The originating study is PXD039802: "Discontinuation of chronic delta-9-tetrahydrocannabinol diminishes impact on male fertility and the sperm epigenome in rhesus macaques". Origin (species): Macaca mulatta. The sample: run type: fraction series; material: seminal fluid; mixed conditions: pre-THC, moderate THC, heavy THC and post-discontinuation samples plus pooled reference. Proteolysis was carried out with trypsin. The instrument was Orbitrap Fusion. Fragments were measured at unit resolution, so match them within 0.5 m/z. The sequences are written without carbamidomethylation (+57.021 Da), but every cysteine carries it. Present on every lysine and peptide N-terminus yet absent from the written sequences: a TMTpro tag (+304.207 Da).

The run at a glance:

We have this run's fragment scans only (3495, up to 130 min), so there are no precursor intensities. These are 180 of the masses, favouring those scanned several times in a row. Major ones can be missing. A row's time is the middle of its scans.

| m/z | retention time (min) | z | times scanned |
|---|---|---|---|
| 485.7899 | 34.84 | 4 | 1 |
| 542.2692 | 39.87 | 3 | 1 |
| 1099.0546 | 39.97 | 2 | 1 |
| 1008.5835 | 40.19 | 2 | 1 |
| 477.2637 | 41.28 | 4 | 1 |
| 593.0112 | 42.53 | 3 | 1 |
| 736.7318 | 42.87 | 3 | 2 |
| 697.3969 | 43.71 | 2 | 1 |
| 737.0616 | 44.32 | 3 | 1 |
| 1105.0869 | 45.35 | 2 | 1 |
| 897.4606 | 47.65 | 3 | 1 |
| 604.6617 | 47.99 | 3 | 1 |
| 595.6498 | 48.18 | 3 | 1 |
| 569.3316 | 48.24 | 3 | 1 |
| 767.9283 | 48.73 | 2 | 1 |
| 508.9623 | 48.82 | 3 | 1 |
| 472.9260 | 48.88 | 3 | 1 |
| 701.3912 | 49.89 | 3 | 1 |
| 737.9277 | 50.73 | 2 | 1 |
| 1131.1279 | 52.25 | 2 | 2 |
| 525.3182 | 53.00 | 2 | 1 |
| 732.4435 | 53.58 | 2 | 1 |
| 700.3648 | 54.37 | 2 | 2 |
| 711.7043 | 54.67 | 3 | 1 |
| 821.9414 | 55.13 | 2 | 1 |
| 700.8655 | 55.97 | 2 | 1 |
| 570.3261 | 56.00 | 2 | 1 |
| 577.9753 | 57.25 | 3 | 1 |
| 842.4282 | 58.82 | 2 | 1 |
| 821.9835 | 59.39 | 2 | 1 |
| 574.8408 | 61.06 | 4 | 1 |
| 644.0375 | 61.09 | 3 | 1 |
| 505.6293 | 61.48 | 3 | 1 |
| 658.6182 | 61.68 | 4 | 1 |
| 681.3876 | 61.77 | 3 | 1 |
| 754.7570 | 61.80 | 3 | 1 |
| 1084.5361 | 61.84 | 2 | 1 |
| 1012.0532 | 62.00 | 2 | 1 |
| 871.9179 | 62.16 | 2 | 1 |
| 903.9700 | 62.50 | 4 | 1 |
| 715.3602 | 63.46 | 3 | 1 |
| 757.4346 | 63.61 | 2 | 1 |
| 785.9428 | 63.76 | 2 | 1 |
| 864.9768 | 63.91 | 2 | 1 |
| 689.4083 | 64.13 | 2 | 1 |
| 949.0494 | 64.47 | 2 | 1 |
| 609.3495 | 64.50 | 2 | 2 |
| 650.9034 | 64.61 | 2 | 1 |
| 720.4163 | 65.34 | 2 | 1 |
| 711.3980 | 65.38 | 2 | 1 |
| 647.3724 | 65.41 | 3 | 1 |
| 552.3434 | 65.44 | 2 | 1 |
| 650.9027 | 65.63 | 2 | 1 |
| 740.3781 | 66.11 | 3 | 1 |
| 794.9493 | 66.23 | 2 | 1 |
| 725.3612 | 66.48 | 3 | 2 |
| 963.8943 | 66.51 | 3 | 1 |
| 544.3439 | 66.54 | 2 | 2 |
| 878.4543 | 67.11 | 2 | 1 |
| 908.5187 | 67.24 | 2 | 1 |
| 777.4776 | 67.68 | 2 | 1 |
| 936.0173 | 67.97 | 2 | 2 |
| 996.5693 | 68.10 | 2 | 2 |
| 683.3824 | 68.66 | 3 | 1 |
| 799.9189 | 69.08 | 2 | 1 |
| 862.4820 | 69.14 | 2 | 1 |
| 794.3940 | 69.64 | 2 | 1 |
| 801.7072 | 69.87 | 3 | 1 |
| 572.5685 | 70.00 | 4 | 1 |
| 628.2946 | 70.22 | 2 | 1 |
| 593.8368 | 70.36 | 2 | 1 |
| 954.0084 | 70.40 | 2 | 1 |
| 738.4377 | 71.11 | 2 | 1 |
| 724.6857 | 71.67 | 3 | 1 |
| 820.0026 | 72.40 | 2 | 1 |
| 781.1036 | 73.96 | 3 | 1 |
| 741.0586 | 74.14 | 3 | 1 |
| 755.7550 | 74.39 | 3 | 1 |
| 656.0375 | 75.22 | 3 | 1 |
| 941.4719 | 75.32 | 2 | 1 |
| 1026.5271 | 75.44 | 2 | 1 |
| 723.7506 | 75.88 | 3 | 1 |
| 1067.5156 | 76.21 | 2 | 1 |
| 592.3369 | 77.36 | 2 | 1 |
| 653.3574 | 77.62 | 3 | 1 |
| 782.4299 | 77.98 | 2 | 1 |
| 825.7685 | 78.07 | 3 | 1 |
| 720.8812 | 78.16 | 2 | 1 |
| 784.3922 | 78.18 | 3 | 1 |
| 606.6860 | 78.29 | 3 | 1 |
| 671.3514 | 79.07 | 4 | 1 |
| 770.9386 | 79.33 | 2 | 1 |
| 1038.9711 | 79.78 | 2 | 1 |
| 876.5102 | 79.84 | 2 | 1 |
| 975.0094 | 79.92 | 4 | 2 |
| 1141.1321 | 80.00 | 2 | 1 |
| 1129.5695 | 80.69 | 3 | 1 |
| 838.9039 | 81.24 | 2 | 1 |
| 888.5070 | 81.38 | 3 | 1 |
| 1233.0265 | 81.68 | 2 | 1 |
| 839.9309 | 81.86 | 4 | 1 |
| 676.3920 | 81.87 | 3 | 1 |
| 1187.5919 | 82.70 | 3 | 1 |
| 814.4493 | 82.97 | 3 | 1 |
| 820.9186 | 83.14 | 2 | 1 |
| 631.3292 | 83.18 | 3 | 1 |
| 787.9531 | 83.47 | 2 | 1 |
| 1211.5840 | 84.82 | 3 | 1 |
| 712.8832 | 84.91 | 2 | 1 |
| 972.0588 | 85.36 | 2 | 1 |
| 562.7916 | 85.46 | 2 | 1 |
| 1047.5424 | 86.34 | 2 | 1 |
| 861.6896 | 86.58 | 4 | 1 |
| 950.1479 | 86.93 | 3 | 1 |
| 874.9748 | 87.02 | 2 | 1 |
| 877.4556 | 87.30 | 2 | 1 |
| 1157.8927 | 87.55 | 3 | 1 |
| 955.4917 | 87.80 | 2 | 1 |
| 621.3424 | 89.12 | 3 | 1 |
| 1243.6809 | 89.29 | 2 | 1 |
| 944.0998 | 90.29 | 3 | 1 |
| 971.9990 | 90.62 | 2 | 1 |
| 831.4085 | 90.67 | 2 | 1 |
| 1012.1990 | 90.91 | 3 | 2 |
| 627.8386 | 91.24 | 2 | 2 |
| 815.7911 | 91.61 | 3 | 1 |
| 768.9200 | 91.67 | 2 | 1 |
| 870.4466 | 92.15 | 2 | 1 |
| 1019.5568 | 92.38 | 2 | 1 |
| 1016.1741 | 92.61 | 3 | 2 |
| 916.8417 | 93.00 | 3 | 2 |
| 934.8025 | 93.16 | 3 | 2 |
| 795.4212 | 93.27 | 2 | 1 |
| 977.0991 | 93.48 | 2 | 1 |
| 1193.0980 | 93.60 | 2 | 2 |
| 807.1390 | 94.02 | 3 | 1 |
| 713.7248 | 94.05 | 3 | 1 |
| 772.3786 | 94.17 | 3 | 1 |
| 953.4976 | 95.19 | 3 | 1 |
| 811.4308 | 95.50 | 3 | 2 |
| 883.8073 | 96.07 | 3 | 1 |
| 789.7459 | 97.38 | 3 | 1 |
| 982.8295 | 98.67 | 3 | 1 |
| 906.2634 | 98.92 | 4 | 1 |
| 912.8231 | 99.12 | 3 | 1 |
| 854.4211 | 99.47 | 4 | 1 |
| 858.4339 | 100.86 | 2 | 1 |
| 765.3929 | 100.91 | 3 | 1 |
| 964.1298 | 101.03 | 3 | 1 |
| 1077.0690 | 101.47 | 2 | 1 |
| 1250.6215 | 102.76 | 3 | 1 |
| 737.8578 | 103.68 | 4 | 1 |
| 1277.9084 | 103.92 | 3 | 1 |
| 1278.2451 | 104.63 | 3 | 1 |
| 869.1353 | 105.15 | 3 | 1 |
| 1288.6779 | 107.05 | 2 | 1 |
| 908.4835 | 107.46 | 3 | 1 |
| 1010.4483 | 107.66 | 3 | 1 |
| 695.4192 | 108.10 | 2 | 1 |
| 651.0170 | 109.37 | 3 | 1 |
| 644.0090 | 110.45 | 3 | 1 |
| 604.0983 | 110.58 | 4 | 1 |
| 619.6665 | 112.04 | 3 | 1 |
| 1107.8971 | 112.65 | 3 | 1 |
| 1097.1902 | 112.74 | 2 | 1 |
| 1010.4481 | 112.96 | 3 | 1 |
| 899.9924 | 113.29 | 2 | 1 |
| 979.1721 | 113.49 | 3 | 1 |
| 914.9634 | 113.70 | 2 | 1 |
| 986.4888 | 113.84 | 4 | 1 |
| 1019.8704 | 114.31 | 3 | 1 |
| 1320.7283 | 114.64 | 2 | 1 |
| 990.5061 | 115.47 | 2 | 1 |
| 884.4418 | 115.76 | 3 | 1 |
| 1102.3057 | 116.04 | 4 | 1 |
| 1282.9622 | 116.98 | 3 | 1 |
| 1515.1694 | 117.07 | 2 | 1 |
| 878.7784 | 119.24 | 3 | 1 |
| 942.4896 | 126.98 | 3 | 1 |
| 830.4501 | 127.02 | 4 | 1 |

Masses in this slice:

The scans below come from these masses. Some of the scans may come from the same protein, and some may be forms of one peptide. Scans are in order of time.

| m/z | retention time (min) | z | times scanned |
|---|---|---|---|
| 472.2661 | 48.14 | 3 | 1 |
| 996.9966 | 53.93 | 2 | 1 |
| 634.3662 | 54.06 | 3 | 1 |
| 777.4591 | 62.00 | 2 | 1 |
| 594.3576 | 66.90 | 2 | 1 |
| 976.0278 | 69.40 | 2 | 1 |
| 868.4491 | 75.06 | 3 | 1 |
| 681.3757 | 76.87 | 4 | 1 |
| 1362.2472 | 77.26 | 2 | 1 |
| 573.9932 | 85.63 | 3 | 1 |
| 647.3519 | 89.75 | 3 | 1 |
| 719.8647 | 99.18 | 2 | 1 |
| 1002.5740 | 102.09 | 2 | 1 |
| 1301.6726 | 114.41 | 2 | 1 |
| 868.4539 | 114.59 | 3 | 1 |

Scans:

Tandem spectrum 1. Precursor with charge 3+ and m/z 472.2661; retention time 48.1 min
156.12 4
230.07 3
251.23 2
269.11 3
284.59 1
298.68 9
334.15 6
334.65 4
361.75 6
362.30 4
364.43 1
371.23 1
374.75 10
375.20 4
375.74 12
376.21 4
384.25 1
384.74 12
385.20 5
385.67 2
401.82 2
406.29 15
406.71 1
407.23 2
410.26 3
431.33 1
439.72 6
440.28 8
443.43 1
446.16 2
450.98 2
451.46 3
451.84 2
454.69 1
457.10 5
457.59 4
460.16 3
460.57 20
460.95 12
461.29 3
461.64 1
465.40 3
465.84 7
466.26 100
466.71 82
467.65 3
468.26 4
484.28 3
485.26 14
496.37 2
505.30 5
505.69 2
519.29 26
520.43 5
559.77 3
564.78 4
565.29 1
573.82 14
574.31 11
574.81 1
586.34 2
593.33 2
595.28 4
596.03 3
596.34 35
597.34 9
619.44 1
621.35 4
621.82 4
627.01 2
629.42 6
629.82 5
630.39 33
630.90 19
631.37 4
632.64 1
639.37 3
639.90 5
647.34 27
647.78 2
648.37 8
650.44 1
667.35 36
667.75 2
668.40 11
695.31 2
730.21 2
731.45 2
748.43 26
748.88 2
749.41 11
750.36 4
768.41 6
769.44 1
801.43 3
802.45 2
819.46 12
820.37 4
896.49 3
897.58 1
Peak identities:
156.12: y1
269.11: y2
298.68: b2 2+
374.75: y6 2+
375.74: b4-H2O 2+
384.74: b4 2+
406.29: y3
410.26: y7 2+
440.28: a1
466.26: precursor-H2O 3+
468.26: b1
505.30: b6 2+
519.29: y4
520.43: y4 M+1
573.82: b7 2+
596.34: b2
597.34: b2 M+1
630.39: b8 2+
639.37: a3
647.34: y5
667.35: b3
748.43: y6
768.41: b4
769.44: b4 M+1
819.46: y7
820.37: y7 M+1
896.49: b5
897.58: b5 M+1
Possible sequences:
1) YQATQLHLH	0.99
Protein: Carbonic anhydrase (CA4, F6PNY6)

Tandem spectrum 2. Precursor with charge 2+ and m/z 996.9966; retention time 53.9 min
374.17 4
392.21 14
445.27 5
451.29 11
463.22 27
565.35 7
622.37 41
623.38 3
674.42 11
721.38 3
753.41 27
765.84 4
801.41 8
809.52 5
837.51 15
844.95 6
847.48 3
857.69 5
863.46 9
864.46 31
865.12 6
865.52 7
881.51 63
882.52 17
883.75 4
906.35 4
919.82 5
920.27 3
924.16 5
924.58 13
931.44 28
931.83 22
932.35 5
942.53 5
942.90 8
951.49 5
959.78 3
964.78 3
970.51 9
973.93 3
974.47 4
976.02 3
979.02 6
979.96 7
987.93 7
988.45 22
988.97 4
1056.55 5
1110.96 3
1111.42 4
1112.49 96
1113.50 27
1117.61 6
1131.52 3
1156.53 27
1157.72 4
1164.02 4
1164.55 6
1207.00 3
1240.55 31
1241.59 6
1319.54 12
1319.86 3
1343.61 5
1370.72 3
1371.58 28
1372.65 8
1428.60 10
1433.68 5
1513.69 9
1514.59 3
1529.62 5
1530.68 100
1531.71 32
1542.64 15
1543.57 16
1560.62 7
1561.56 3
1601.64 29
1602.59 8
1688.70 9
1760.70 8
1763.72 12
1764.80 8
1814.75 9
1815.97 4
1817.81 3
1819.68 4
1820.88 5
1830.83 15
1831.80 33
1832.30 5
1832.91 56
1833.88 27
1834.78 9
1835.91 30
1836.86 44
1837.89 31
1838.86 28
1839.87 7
Peak identities:
392.21: b1
445.27: b2-H2O
451.29: y1
463.22: b2
565.35: y2
622.37: y3
623.38: y3 M+1
674.42: b4
753.41: y4
765.84: y10 2+
801.41: y11 2+
809.52: a5
837.51: b5
863.46: y5-H2O
864.46: y5-NH3
881.51: y5
882.52: y5 M+1
987.93: precursor-H2O 2+
1112.49: b7
1113.50: b7 M+1
1156.53: y7
1157.72: y7 M+1
1240.55: b8
1241.59: b8 M+1
1319.54: y8
1343.61: a9
1371.58: b9
1372.65: b9 M+1
1428.60: b10
1433.68: y9
1513.69: y10-NH3
1514.59: y10-NH3 M+1
1530.68: y10
1531.71: y10 M+1
1542.64: b11
1543.57: b11 M+1
1601.64: y11
1602.59: y11 M+1
Possible sequences:
1) SAPNYCDQMGNK	0.99
Protein: Serine/threonine-protein phosphatase (PPP5C, F6Z8L2)

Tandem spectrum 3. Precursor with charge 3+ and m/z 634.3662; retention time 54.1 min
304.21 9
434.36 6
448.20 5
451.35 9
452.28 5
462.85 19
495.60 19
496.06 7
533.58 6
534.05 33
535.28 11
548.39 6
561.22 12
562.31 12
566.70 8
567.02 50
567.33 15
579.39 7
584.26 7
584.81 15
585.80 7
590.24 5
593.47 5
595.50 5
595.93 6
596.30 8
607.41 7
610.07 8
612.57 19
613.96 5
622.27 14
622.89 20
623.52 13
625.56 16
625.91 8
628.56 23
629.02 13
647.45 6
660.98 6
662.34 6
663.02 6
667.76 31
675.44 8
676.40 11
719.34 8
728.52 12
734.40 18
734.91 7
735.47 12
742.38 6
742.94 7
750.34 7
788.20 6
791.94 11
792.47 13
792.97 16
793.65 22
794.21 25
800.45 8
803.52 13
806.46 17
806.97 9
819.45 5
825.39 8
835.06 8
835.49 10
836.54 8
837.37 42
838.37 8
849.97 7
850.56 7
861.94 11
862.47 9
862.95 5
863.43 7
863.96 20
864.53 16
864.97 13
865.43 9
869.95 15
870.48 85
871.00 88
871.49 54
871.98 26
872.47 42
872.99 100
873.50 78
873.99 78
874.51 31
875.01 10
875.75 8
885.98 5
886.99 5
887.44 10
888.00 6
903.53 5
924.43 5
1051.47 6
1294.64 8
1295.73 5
Peak identities:
304.21: y2 2+
434.36: b1
534.05: b6 2+
562.31: b2
607.41: y2
613.96: y7 2+
628.56: precursor-H2O 3+
647.45: a3
675.44: b3
719.34: y3-NH3
734.40: y9 2+
835.49: y4
863.96: b9 2+
903.53: b5
1294.64: b8
1295.73: b8 M+1
Possible sequences:
1) EQINNYVEKR	0.90
Protein: Alpha-1-antitrypsin (LOC701220, A0A5F8ANV5)

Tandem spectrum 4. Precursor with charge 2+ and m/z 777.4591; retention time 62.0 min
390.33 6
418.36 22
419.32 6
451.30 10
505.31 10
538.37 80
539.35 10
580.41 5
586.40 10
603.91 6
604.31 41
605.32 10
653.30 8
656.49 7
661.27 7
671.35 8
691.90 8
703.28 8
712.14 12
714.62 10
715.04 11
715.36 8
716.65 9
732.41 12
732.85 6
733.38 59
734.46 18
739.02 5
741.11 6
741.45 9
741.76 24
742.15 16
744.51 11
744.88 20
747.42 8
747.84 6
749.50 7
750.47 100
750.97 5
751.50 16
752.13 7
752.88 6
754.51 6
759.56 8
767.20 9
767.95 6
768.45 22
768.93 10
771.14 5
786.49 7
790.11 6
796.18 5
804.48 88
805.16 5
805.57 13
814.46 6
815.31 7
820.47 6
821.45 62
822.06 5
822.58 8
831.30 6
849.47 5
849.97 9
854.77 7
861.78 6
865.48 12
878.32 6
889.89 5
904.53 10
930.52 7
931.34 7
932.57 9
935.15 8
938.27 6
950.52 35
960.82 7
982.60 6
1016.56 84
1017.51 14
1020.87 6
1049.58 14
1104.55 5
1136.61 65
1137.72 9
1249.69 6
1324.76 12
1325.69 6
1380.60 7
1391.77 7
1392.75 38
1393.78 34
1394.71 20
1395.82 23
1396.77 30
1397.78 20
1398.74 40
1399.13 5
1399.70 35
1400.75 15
Peak identities:
390.33: a1
418.36: b1
419.32: b1 M+1
451.30: y1
505.31: b2
538.37: y2
539.35: y2 M+1
586.40: b3-H2O
604.31: b3
605.32: b3 M+1
653.30: y3
715.36: b4-H2O
732.41: y4-H2O
733.38: b4
734.46: b4 M+1
750.47: y4
768.45: precursor-H2O 2+
786.49: b5-H2O
804.48: b5
821.45: y5
950.52: y6
1016.56: b7
1017.51: b7 M+1
1049.58: y7
1136.61: y8
1137.72: y8 M+1
Possible sequences:
1) LSVEAPDSK	0.99
Protein: V-set and immunoglobulin domain containing 10 like (VSIG10L, F7DFE6)

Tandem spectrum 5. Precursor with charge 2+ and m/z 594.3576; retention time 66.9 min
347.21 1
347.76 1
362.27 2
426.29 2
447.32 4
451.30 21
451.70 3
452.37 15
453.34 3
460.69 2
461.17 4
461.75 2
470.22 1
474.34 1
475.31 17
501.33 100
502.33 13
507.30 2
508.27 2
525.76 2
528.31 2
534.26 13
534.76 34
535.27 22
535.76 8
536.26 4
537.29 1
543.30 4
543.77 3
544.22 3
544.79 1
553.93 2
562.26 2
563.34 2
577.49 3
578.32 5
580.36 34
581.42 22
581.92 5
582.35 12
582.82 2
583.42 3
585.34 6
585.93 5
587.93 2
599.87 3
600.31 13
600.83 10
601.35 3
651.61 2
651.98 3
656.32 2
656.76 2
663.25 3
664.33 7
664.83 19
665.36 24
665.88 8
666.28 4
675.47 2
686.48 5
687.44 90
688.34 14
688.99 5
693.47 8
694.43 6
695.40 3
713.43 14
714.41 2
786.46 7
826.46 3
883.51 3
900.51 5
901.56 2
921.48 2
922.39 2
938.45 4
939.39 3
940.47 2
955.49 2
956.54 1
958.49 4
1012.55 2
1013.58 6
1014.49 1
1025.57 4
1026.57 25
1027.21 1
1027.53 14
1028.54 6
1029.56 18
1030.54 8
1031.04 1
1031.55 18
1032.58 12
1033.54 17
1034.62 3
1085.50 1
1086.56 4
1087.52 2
Peak identities:
362.27: b1
447.32: a2
475.31: b2
501.33: y4
502.33: y4 M+1
687.44: b4
688.34: b4 M+1
713.43: y6
714.41: y6 M+1
786.46: b5
826.46: y7
883.51: b6-NH3
900.51: b6
901.56: b6 M+1
1013.58: b7
1014.49: b7 M+1
Possible sequences:
1) GLPDVNLR	0.98
Protein: Dipeptidase (EGK_12917, A0A8J8XBJ6)

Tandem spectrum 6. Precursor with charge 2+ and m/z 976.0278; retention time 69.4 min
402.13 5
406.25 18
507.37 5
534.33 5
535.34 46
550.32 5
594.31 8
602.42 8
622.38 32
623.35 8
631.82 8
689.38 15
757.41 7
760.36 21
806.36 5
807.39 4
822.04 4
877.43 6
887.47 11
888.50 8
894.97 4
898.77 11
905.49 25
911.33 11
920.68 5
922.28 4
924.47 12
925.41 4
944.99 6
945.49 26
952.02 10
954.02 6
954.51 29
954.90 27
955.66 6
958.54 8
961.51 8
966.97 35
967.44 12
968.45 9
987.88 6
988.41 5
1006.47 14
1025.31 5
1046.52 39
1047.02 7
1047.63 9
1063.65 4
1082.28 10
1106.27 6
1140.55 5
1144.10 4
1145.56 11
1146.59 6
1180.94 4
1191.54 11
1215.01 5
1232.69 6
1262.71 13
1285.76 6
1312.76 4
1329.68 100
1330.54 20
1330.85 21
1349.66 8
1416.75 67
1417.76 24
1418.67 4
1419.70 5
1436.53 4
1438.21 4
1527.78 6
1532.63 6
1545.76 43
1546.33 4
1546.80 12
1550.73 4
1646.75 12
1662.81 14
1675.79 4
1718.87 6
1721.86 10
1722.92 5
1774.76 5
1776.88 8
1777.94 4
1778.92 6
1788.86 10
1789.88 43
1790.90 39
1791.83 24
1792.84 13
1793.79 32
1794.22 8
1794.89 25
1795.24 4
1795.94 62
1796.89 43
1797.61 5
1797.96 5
Peak identities:
402.13: y4
406.25: b1
507.37: a2
535.34: b2
594.31: a3
602.42: y6
622.38: b3
623.35: b3 M+1
689.38: y7
760.36: y8
806.36: b5
877.43: a6
887.47: b6-H2O
888.50: y9
905.49: b6
945.49: y10
966.97: precursor-H2O 2+
1006.47: b7
1046.52: y11
1063.65: b8
1145.56: y12
1146.59: y12 M+1
1191.54: b9
1232.69: y13
1262.71: b10
1312.76: y14-NH3
1329.68: y14
1330.54: y14 M+1
1349.66: b11
1416.75: y15
1417.76: y15 M+1
1419.70: b12-NH3
1527.78: y16-H2O
1545.76: y16
1662.81: b14
1776.88: b16
1777.94: b16 M+1
Possible sequences:
1) TESPSVTGQASSLLGGR	0.99
Protein: Collagen type XVIII alpha 1 chain (COL18A1, F7GIS1)

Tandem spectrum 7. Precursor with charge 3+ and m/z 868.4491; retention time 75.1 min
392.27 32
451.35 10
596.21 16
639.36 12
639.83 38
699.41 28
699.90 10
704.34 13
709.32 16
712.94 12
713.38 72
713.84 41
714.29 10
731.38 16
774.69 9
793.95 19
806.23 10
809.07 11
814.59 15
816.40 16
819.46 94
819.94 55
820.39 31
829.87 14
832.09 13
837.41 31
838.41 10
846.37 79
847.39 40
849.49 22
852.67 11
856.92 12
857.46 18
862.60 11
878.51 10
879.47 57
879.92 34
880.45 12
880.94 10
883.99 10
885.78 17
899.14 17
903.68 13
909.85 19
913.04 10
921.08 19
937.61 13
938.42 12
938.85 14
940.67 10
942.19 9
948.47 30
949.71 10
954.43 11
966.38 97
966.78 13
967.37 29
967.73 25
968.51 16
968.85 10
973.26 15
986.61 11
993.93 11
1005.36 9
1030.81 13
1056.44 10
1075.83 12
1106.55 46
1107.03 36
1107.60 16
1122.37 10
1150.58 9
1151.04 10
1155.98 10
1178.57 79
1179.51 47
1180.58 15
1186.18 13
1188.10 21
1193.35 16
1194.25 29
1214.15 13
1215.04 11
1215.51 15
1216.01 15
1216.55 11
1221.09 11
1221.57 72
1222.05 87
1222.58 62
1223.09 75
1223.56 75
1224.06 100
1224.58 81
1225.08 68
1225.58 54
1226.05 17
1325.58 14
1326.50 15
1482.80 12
Peak identities:
392.27: b1
596.21: y5
639.83: b6 2+
709.32: y6
713.38: b7 2+ or b4-H2O
731.38: b4
819.46: b9 2+
837.41: y7
838.41: y7 M+1
846.37: b5
847.39: b5 M+1
862.60: precursor-H2O 3+
879.47: y12 2+
883.99: b10 2+
966.38: y8
1106.55: y16 2+
1178.57: y10
1179.51: y10 M+1
1325.58: y11
Possible sequences:
1) SPLEDKFPDEQLSSSCR	0.99
Protein: Dipeptidase (EGK_12917, A0A8J8XBJ6)

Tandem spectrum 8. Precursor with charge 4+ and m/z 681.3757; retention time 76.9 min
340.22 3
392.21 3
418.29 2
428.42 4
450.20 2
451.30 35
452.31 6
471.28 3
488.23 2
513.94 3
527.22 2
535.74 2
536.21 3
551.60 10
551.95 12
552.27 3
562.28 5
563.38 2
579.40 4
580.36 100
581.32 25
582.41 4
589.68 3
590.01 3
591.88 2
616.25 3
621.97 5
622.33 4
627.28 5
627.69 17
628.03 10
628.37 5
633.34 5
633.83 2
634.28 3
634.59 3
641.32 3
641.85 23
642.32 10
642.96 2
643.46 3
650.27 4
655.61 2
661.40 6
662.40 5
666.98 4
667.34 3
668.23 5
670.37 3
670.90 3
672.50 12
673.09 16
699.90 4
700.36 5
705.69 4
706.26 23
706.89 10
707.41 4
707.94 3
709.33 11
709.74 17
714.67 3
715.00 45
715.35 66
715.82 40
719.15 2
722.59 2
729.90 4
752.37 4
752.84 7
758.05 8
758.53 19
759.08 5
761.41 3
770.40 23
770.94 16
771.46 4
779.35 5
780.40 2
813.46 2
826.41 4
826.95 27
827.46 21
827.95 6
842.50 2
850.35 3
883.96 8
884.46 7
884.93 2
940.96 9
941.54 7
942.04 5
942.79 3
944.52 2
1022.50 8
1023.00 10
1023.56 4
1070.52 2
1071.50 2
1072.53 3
Peak identities:
451.30: y1
452.31: y1 M+1
580.36: y2
581.32: y2 M+1
641.85: b6 2+
650.27: b3
706.26: b7 2+
770.40: b8 2+
779.35: b4
780.40: b4 M+1
826.95: b9 2+
842.50: y4
850.35: b5
940.96: b11 2+
1023.00: b12 2+
1070.52: y6
1071.50: y6 M+1
Possible sequences:
1) DTEEAKEQINNYVEK	0.99
Protein: Alpha-1-antitrypsin (LOC701220, A0A5F8ANV5)

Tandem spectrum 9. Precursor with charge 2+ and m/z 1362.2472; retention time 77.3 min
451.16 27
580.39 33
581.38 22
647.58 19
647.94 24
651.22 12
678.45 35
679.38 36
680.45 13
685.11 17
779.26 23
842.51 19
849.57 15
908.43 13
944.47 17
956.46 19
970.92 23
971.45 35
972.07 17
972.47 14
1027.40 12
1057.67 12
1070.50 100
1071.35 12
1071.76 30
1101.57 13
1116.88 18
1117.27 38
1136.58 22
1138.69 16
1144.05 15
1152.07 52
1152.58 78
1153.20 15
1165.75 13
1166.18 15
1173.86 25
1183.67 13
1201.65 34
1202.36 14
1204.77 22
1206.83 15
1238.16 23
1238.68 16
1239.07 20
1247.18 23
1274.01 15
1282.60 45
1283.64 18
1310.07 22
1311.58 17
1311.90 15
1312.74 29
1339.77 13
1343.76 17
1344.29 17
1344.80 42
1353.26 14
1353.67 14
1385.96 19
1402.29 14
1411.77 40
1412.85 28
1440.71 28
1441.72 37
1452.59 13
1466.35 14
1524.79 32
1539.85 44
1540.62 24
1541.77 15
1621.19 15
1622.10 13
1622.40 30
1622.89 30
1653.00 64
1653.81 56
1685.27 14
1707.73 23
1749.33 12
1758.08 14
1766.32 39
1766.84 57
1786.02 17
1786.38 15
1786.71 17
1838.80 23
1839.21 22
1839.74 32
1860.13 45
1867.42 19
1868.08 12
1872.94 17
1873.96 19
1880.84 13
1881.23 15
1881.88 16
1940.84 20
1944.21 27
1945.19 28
Peak identities:
451.16: y1
580.39: y2
679.38: y3
680.45: y3 M+1
779.26: b4
842.51: y4
956.46: y5
1070.50: y6
1071.35: y6 M+1
1101.57: y13 2+
1152.58: y14 2+
1183.67: y7
1282.60: b6
1283.64: b6 M+1
1311.58: y8
1411.77: b7
1412.85: b7 M+1
1440.71: y9
1539.85: b8
1653.00: b9
1653.81: b9 M+1
1766.84: b10
1872.94: y10
1873.96: y10 M+1
1880.84: b11
1944.21: y11
1945.19: y11 M+1
Possible sequences:
1) DTEEAKEQINNYVEK at M+1	0.99
Protein: Alpha-1-antitrypsin (LOC701220, A0A5F8ANV5)

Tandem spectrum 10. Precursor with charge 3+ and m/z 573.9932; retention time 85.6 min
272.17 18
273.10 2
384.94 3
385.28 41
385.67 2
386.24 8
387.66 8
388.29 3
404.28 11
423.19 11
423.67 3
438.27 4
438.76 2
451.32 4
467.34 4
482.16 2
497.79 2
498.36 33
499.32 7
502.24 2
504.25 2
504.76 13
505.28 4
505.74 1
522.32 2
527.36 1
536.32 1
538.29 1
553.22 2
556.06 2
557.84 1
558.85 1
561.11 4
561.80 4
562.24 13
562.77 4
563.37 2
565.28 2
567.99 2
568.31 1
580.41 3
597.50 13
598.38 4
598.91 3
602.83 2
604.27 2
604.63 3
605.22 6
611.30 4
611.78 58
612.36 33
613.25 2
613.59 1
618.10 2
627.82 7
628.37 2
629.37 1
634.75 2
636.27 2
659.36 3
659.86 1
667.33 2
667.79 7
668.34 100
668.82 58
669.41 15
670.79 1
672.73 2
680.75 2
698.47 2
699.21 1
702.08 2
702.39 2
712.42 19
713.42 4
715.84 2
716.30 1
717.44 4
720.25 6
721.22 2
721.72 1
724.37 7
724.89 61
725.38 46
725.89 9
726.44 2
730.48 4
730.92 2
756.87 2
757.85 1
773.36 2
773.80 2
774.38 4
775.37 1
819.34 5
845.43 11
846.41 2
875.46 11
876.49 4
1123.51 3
Peak identities:
272.17: y2
385.28: y3
387.66: b5 2+
404.28: b1
423.19: b6 2+
438.27: y7 2+
498.36: y4
499.32: y4 M+1
502.24: y9 2+
504.76: b7 2+
562.24: b8 2+
580.41: y5-NH3
597.50: y5
598.38: y5 M+1
602.83: b9-H2O 2+
611.78: b9 2+
668.34: b10 2+
712.42: y6
713.42: y6 M+1
717.44: b4
724.89: b11 2+
774.38: b5
775.37: b5 M+1
845.43: b6
846.41: b6 M+1
875.46: y7
876.49: y7 M+1
1123.51: b8
Possible sequences:
1) VPSEGAYDVILPR	0.99
Protein: G protein-coupled receptor class C group 5 member C (GPRC5C, A0A5F8ACT8)

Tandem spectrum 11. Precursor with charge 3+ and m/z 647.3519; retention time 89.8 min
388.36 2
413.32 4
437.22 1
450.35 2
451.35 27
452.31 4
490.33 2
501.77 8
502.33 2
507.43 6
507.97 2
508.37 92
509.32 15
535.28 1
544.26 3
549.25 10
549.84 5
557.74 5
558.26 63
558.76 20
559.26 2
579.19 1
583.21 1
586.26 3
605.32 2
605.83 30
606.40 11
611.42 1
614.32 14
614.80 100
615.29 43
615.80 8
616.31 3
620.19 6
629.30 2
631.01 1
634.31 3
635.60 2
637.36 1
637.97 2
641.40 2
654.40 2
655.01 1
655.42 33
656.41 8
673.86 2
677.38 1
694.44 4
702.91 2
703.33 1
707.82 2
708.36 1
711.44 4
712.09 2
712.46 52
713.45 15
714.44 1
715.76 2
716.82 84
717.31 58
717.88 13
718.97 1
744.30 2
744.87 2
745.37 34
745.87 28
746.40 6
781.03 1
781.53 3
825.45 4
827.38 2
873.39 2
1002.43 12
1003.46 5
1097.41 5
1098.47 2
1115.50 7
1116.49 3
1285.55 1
Peak identities:
413.32: y5 2+
451.35: y1
452.31: y1 M+1
490.33: y2-H2O
501.77: b5 2+
508.37: y2
509.32: y2 M+1
549.25: b6-H2O 2+
558.26: b6 2+
605.83: b7-H2O 2+
614.80: b7 2+
615.29: b2
634.31: b8-H2O 2+
654.40: y9-H2O 2+
655.42: y3
656.41: y3 M+1
694.44: y4-H2O
712.46: y4
713.45: y4 M+1
716.82: b9 2+
745.37: b10 2+
825.45: y5
1002.43: b5
1003.46: b5 M+1
1115.50: b6
1116.49: b6 M+1
Possible sequences:
1) YM[+15.9949]EEEILGFGK	0.99
Protein: Acrosin-binding protein (EGK_03281, A0A8J8Y1G7)

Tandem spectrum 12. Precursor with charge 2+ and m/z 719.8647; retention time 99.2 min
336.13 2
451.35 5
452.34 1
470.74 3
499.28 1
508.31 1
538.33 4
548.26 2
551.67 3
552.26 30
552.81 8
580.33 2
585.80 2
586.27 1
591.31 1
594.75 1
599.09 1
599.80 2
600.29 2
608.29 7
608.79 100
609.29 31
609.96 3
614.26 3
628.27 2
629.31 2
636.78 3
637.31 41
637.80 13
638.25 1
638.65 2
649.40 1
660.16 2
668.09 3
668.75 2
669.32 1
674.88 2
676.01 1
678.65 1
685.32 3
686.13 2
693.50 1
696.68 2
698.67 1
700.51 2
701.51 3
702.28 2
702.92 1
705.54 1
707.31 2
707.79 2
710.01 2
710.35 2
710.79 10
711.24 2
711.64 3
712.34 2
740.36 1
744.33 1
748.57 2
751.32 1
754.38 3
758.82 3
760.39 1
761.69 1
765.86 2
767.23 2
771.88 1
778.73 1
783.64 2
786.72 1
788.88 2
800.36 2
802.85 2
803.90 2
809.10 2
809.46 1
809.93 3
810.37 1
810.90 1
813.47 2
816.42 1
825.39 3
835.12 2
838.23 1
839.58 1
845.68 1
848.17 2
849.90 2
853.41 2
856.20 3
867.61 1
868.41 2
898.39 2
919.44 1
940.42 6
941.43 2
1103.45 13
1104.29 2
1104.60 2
Peak identities:
614.26: y5
685.32: y6
686.13: y6 M+1
710.79: precursor-H2O 2+
754.38: b4
825.39: b5
940.42: b6
941.43: b6 M+1
1103.45: b7
1104.29: b7 M+1
Possible sequences:
1) SQAYADYIGF	0.90
Protein: Serine/threonine-protein phosphatase 2A activator (EGK_07292, G7NFK4)

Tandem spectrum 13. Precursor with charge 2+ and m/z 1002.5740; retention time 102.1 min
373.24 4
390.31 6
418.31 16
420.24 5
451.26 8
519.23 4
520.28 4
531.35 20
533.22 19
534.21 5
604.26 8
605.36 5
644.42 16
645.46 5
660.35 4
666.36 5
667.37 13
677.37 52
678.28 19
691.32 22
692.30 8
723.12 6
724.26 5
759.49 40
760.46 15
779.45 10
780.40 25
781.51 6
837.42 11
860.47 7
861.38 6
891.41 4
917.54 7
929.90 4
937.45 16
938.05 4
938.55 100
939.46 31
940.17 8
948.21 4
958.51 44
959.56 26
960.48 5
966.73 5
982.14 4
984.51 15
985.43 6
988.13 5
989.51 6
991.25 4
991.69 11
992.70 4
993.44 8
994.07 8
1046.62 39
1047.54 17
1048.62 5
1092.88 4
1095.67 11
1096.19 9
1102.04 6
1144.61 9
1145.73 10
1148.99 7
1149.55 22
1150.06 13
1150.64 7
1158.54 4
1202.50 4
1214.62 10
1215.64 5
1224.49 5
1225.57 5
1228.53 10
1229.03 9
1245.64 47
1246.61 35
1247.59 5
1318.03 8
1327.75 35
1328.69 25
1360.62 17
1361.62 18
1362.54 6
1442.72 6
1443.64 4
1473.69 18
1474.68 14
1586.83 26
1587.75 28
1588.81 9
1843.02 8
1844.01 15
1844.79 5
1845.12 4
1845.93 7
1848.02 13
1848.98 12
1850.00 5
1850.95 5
Peak identities:
390.31: a1
418.31: b1
451.26: y3
531.35: b2
644.42: b3
645.46: b3 M+1
660.35: y5-NH3
677.37: y5
678.28: y5 M+1
759.49: b4
760.46: b4 M+1
860.47: b5
917.54: b6
958.51: y8
959.56: y8 M+1
1046.62: b7
1047.54: b7 M+1
1144.61: y10
1214.62: b9
1215.64: b9 M+1
1228.53: y11-NH3
1245.64: y11
1246.61: y11 M+1
1327.75: b10
1328.69: b10 M+1
1360.62: y12
1361.62: y12 M+1
1473.69: y13
1474.68: y13 M+1
1586.83: y14
1587.75: y14 M+1
Possible sequences:
1) ILIDTGEPAIPEYIR	0.99
Protein: Endoribonuclease LACTB2 (LACTB2, A0A5F7ZVN8)

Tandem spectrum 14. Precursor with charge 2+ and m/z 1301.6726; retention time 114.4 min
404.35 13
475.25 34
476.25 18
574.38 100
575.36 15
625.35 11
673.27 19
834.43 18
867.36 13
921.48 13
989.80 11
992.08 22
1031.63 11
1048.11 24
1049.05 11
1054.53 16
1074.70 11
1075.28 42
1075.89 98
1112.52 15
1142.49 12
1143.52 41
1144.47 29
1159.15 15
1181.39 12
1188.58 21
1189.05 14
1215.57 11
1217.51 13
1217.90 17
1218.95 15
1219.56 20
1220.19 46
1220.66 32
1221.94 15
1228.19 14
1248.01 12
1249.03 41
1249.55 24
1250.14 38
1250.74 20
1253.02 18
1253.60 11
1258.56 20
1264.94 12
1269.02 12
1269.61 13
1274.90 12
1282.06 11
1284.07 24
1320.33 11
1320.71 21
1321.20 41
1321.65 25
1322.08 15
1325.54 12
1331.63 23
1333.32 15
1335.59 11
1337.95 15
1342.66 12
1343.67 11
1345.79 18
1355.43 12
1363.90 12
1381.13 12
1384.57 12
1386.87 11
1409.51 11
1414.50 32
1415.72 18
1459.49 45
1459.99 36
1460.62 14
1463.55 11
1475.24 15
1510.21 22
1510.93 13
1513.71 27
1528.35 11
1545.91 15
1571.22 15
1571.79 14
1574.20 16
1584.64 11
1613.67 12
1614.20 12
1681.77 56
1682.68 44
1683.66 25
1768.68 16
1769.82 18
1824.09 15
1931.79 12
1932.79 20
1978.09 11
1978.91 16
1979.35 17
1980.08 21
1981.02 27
Peak identities:
404.35: b1
475.25: b2
574.38: b3
575.36: b3 M+1
625.35: y5
834.43: b5
867.36: y7
921.48: b6
1143.52: y9
1144.47: y9 M+1
1188.58: b9
1258.56: y10
1414.50: y12
1513.71: y13
1584.64: y14
1681.77: y15
1682.68: y15 M+1
1768.68: y16
1769.82: y16 M+1
1931.79: y17
1978.09: b16
1978.91: b16 M+1
Possible sequences:
1) VAVPYSPAVGVDFELESFSER	0.99
Protein: Carboxypeptidase E (CPE, F7FE30)

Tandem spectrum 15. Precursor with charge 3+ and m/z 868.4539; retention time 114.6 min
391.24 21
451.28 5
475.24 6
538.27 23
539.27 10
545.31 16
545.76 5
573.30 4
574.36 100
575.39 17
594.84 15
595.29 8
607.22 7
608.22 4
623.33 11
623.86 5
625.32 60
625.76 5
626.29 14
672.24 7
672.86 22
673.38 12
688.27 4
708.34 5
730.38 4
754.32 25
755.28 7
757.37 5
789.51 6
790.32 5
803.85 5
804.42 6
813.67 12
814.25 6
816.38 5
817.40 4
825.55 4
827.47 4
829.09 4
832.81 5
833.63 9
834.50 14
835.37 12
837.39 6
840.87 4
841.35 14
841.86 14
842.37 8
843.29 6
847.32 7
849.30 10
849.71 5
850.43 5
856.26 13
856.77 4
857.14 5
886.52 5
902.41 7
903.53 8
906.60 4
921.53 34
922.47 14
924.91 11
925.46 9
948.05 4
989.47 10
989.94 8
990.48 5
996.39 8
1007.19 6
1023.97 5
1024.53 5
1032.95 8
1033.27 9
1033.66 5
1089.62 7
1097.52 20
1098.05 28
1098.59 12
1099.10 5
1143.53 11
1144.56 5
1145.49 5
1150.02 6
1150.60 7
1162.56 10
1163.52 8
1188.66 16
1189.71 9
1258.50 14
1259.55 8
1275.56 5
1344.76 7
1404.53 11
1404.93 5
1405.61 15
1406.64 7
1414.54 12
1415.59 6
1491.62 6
Peak identities:
391.24: y3
475.24: b2
538.27: y4
539.27: y4 M+1
545.31: b8 2+
574.36: b3
575.39: b3 M+1
594.84: b9 2+
623.33: b10 2+
625.32: y5
672.86: b11 2+
730.38: b12 2+
754.32: y6
755.28: y6 M+1
757.37: y13 2+
834.50: b5
841.86: y15 2+
903.53: b6-H2O
921.53: b6
922.47: b6 M+1
924.91: b15 2+
989.47: b16 2+
996.39: y8
1033.27: b17 2+
1089.62: b8
1097.52: b18-H2O 2+
1143.53: y9
1144.56: y9 M+1
1188.66: b9
1189.71: b9 M+1
1258.50: y10
1259.55: y10 M+1
1344.76: b11
1414.54: y12
1415.59: y12 M+1
Possible sequences:
1) VAVPYSPAVGVDFELESFSER at M+1	0.99
Protein: Carboxypeptidase E (CPE, F7FE30)

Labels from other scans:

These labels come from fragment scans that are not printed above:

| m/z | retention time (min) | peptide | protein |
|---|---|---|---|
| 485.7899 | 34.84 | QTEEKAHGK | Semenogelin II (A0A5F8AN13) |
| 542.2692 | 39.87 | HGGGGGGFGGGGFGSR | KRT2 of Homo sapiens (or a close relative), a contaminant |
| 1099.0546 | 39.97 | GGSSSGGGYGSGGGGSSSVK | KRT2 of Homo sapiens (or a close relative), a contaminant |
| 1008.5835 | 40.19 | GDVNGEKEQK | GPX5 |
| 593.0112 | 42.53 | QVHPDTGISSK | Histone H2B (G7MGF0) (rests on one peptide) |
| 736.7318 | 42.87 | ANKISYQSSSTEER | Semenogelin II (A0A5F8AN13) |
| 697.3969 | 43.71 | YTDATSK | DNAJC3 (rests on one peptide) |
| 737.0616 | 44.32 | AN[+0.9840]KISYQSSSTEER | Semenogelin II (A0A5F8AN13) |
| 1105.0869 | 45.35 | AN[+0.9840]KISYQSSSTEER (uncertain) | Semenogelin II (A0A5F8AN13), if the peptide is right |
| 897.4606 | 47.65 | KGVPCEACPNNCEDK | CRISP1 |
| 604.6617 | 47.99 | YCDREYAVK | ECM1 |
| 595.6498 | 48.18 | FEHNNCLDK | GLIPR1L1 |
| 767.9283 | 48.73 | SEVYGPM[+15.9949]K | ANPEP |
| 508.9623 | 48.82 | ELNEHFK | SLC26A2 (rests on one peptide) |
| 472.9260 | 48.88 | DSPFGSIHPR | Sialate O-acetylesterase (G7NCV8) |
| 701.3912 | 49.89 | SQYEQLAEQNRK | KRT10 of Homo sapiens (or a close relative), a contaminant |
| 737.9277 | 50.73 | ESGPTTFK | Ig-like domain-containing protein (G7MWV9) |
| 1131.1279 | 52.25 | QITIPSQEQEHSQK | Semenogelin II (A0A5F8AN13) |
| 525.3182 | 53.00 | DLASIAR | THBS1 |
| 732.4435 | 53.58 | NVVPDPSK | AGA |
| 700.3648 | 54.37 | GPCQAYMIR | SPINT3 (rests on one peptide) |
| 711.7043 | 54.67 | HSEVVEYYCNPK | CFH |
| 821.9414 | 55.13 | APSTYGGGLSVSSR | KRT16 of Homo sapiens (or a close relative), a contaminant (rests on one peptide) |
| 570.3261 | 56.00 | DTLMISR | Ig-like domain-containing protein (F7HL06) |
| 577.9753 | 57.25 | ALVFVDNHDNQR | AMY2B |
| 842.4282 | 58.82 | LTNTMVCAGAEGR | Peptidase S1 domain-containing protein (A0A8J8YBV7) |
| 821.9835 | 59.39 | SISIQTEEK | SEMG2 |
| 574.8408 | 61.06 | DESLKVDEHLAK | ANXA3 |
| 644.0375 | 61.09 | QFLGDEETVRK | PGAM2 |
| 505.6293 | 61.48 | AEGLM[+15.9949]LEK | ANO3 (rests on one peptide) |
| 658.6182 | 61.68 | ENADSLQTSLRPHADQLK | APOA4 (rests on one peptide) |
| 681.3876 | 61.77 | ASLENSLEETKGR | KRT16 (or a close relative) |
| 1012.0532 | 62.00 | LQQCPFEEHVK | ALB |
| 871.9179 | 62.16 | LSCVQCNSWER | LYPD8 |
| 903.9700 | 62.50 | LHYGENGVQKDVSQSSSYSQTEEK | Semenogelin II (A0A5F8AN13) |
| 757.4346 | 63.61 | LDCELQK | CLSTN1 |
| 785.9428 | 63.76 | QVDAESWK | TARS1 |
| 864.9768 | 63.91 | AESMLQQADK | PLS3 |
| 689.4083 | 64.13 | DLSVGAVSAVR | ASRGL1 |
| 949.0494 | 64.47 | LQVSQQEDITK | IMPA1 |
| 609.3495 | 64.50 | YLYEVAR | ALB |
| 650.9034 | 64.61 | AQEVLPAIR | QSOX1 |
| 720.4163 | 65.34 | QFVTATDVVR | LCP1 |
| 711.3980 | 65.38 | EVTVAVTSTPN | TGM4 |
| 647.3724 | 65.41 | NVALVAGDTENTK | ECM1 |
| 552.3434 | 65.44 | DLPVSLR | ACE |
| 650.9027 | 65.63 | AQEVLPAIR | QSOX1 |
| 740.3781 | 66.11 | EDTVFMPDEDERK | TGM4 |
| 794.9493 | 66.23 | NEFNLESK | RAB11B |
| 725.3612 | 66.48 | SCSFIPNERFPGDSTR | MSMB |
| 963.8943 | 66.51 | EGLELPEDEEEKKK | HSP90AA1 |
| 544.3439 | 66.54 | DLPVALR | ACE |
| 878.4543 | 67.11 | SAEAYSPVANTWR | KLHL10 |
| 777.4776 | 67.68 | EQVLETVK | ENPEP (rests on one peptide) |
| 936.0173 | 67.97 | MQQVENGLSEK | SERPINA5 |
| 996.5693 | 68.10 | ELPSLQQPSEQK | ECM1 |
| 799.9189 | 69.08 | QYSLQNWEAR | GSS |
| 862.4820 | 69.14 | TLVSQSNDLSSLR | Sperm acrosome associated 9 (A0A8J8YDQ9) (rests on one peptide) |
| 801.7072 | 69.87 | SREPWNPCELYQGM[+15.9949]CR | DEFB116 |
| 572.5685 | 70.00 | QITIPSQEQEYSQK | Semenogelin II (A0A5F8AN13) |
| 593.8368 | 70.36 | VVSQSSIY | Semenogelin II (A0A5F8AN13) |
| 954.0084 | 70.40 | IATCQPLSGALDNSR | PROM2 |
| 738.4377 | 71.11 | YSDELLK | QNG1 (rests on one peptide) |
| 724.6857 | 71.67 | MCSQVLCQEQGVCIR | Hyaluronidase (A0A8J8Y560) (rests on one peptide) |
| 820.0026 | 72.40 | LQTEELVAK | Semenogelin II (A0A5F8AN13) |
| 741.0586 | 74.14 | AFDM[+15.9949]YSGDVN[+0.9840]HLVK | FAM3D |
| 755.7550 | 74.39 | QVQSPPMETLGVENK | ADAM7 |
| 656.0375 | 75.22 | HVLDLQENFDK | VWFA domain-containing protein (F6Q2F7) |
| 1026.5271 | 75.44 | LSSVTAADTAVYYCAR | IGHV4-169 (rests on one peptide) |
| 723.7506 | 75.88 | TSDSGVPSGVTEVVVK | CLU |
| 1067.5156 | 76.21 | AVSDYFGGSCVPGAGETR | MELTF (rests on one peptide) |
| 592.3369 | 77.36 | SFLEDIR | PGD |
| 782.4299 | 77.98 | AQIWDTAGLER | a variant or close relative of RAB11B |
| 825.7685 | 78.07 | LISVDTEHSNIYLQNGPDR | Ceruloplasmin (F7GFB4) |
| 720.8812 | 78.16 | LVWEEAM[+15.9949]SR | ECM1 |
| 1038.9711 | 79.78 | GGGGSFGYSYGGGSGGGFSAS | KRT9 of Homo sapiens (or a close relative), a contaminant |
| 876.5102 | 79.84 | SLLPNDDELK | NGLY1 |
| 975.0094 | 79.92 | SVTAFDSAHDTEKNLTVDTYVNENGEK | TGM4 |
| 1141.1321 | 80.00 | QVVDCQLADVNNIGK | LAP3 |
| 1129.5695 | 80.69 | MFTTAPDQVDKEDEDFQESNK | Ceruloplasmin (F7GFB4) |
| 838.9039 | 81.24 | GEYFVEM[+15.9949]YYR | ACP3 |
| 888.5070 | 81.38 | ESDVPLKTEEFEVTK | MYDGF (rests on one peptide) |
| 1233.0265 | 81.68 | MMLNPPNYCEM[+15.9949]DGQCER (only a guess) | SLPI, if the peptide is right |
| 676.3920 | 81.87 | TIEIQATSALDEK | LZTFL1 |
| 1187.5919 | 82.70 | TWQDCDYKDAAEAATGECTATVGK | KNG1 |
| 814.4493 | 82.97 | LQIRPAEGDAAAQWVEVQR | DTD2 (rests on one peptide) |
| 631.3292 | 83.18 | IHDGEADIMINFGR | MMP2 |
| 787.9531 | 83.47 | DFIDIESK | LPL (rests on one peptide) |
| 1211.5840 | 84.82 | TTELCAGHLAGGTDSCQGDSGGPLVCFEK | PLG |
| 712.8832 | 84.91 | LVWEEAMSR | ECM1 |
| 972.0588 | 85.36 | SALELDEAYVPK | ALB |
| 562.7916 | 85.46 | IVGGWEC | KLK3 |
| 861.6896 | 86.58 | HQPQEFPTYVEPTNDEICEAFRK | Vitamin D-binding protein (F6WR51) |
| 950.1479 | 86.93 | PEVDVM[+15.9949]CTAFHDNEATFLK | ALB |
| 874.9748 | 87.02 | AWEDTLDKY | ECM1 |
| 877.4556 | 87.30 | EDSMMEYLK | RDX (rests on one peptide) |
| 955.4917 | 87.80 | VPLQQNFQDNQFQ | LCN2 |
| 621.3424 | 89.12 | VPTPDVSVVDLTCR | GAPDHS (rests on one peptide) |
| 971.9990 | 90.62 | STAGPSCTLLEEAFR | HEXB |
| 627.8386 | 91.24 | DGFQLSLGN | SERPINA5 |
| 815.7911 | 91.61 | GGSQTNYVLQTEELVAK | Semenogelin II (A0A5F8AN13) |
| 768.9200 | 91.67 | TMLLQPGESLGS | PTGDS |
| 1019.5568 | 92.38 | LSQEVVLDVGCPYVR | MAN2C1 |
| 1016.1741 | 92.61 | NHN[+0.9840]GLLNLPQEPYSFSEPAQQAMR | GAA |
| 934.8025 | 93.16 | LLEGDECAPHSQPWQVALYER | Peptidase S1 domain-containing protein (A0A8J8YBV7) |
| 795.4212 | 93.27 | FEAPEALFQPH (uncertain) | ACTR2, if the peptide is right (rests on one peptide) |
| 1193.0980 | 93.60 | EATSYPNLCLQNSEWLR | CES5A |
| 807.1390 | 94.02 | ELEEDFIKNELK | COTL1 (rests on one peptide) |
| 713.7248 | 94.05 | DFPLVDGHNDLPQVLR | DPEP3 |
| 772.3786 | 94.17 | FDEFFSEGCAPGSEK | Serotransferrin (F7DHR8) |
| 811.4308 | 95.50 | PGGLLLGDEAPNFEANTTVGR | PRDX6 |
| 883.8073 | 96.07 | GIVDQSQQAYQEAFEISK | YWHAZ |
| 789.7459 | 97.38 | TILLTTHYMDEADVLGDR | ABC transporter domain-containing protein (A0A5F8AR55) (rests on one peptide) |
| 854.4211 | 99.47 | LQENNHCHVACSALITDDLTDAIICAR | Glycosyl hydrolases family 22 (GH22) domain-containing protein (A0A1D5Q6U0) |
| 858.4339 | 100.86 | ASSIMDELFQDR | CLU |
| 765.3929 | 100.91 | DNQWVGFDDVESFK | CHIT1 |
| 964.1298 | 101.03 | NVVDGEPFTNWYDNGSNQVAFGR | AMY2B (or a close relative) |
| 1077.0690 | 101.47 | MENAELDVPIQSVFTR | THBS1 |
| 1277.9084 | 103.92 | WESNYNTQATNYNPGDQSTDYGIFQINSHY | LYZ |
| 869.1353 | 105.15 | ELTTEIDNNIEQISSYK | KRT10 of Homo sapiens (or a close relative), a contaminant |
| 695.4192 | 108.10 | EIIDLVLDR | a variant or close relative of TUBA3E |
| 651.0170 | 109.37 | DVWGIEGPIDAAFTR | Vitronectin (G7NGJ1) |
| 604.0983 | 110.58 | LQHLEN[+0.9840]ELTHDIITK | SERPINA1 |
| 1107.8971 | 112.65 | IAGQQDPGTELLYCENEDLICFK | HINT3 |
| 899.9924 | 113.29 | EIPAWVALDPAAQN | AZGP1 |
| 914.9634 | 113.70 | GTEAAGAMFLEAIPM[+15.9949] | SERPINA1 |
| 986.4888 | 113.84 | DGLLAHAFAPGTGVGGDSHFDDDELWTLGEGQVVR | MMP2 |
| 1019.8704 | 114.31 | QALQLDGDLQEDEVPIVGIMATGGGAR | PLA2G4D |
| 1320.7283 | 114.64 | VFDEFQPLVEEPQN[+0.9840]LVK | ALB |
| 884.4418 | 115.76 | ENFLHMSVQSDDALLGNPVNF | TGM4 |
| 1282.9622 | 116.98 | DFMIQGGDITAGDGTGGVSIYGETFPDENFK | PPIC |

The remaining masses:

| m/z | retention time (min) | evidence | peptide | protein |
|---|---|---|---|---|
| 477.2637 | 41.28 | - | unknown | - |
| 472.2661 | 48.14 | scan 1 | YQATQLHLH | CA4 |
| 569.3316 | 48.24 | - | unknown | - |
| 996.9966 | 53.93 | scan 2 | SAPNYCDQMGNK | PPP5C |
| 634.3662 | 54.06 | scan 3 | EQINNYVEKR | Alpha-1-antitrypsin (A0A5F8ANV5) |
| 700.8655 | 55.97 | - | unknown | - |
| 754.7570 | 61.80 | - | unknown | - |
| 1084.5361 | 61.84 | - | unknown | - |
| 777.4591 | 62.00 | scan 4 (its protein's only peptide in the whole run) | LSVEAPDSK | VSIG10L (rests on one peptide) |
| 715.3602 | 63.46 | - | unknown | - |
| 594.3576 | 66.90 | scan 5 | GLPDVNLR | Dipeptidase (A0A8J8XBJ6) |
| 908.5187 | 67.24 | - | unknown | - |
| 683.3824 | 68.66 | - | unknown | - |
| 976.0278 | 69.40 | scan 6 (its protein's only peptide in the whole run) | TESPSVTGQASSLLGGR | COL18A1 (rests on one peptide) |
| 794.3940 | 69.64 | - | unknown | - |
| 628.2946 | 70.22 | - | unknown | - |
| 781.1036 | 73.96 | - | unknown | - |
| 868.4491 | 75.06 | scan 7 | SPLEDKFPDEQLSSSCR | Dipeptidase (A0A8J8XBJ6) |
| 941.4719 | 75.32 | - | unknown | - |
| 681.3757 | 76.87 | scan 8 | DTEEAKEQINNYVEK | Alpha-1-antitrypsin (A0A5F8ANV5) |
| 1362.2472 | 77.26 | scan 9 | DTEEAKEQINNYVEK at M+1 | Alpha-1-antitrypsin (A0A5F8ANV5) |
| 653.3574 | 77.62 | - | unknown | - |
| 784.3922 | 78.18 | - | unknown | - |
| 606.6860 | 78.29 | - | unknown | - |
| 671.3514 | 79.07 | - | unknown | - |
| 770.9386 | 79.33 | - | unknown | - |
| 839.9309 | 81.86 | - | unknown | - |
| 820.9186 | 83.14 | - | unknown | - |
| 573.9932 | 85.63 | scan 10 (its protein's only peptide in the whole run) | VPSEGAYDVILPR | GPRC5C (rests on one peptide) |
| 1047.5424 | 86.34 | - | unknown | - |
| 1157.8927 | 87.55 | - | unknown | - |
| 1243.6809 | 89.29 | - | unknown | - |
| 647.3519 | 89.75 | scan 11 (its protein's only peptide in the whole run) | YM[+15.9949]EEEILGFGK | Acrosin-binding protein (A0A8J8Y1G7) (rests on one peptide) |
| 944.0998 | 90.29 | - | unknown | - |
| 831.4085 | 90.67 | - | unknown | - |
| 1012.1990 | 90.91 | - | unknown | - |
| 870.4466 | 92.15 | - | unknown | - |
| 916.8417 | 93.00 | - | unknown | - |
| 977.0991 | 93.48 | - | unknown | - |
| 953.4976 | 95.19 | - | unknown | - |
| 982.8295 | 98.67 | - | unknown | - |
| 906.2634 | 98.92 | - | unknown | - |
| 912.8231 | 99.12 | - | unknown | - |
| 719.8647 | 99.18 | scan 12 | SQAYADYIGF | Serine/threonine-protein phosphatase 2A activator (G7NFK4) |
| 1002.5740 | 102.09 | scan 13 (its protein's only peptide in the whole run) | ILIDTGEPAIPEYIR | LACTB2 (rests on one peptide) |
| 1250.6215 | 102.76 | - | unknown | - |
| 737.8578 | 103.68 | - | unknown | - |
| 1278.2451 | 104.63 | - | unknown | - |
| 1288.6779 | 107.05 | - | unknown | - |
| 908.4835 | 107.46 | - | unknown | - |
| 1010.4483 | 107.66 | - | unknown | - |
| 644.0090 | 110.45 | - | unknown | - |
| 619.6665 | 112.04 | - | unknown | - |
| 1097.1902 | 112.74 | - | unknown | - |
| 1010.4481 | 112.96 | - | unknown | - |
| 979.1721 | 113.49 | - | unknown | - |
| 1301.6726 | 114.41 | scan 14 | VAVPYSPAVGVDFELESFSER | CPE |
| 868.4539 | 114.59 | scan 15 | VAVPYSPAVGVDFELESFSER at M+1 | CPE |
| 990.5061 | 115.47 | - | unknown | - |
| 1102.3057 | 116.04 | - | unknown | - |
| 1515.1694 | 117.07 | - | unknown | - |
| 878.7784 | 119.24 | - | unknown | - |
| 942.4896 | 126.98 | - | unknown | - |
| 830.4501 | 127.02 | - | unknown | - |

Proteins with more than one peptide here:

- Scans 3, 8 and 9: 2 peptides of Alpha-1-antitrypsin (LOC701220, A0A5F8ANV5). These scans cover residues 174-189 of its 419 residues.
- Scans 5 and 7: 2 peptides of Dipeptidase (EGK_12917, A0A8J8XBJ6). These scans cover residues 107-114 and 415-431 of its 490 residues.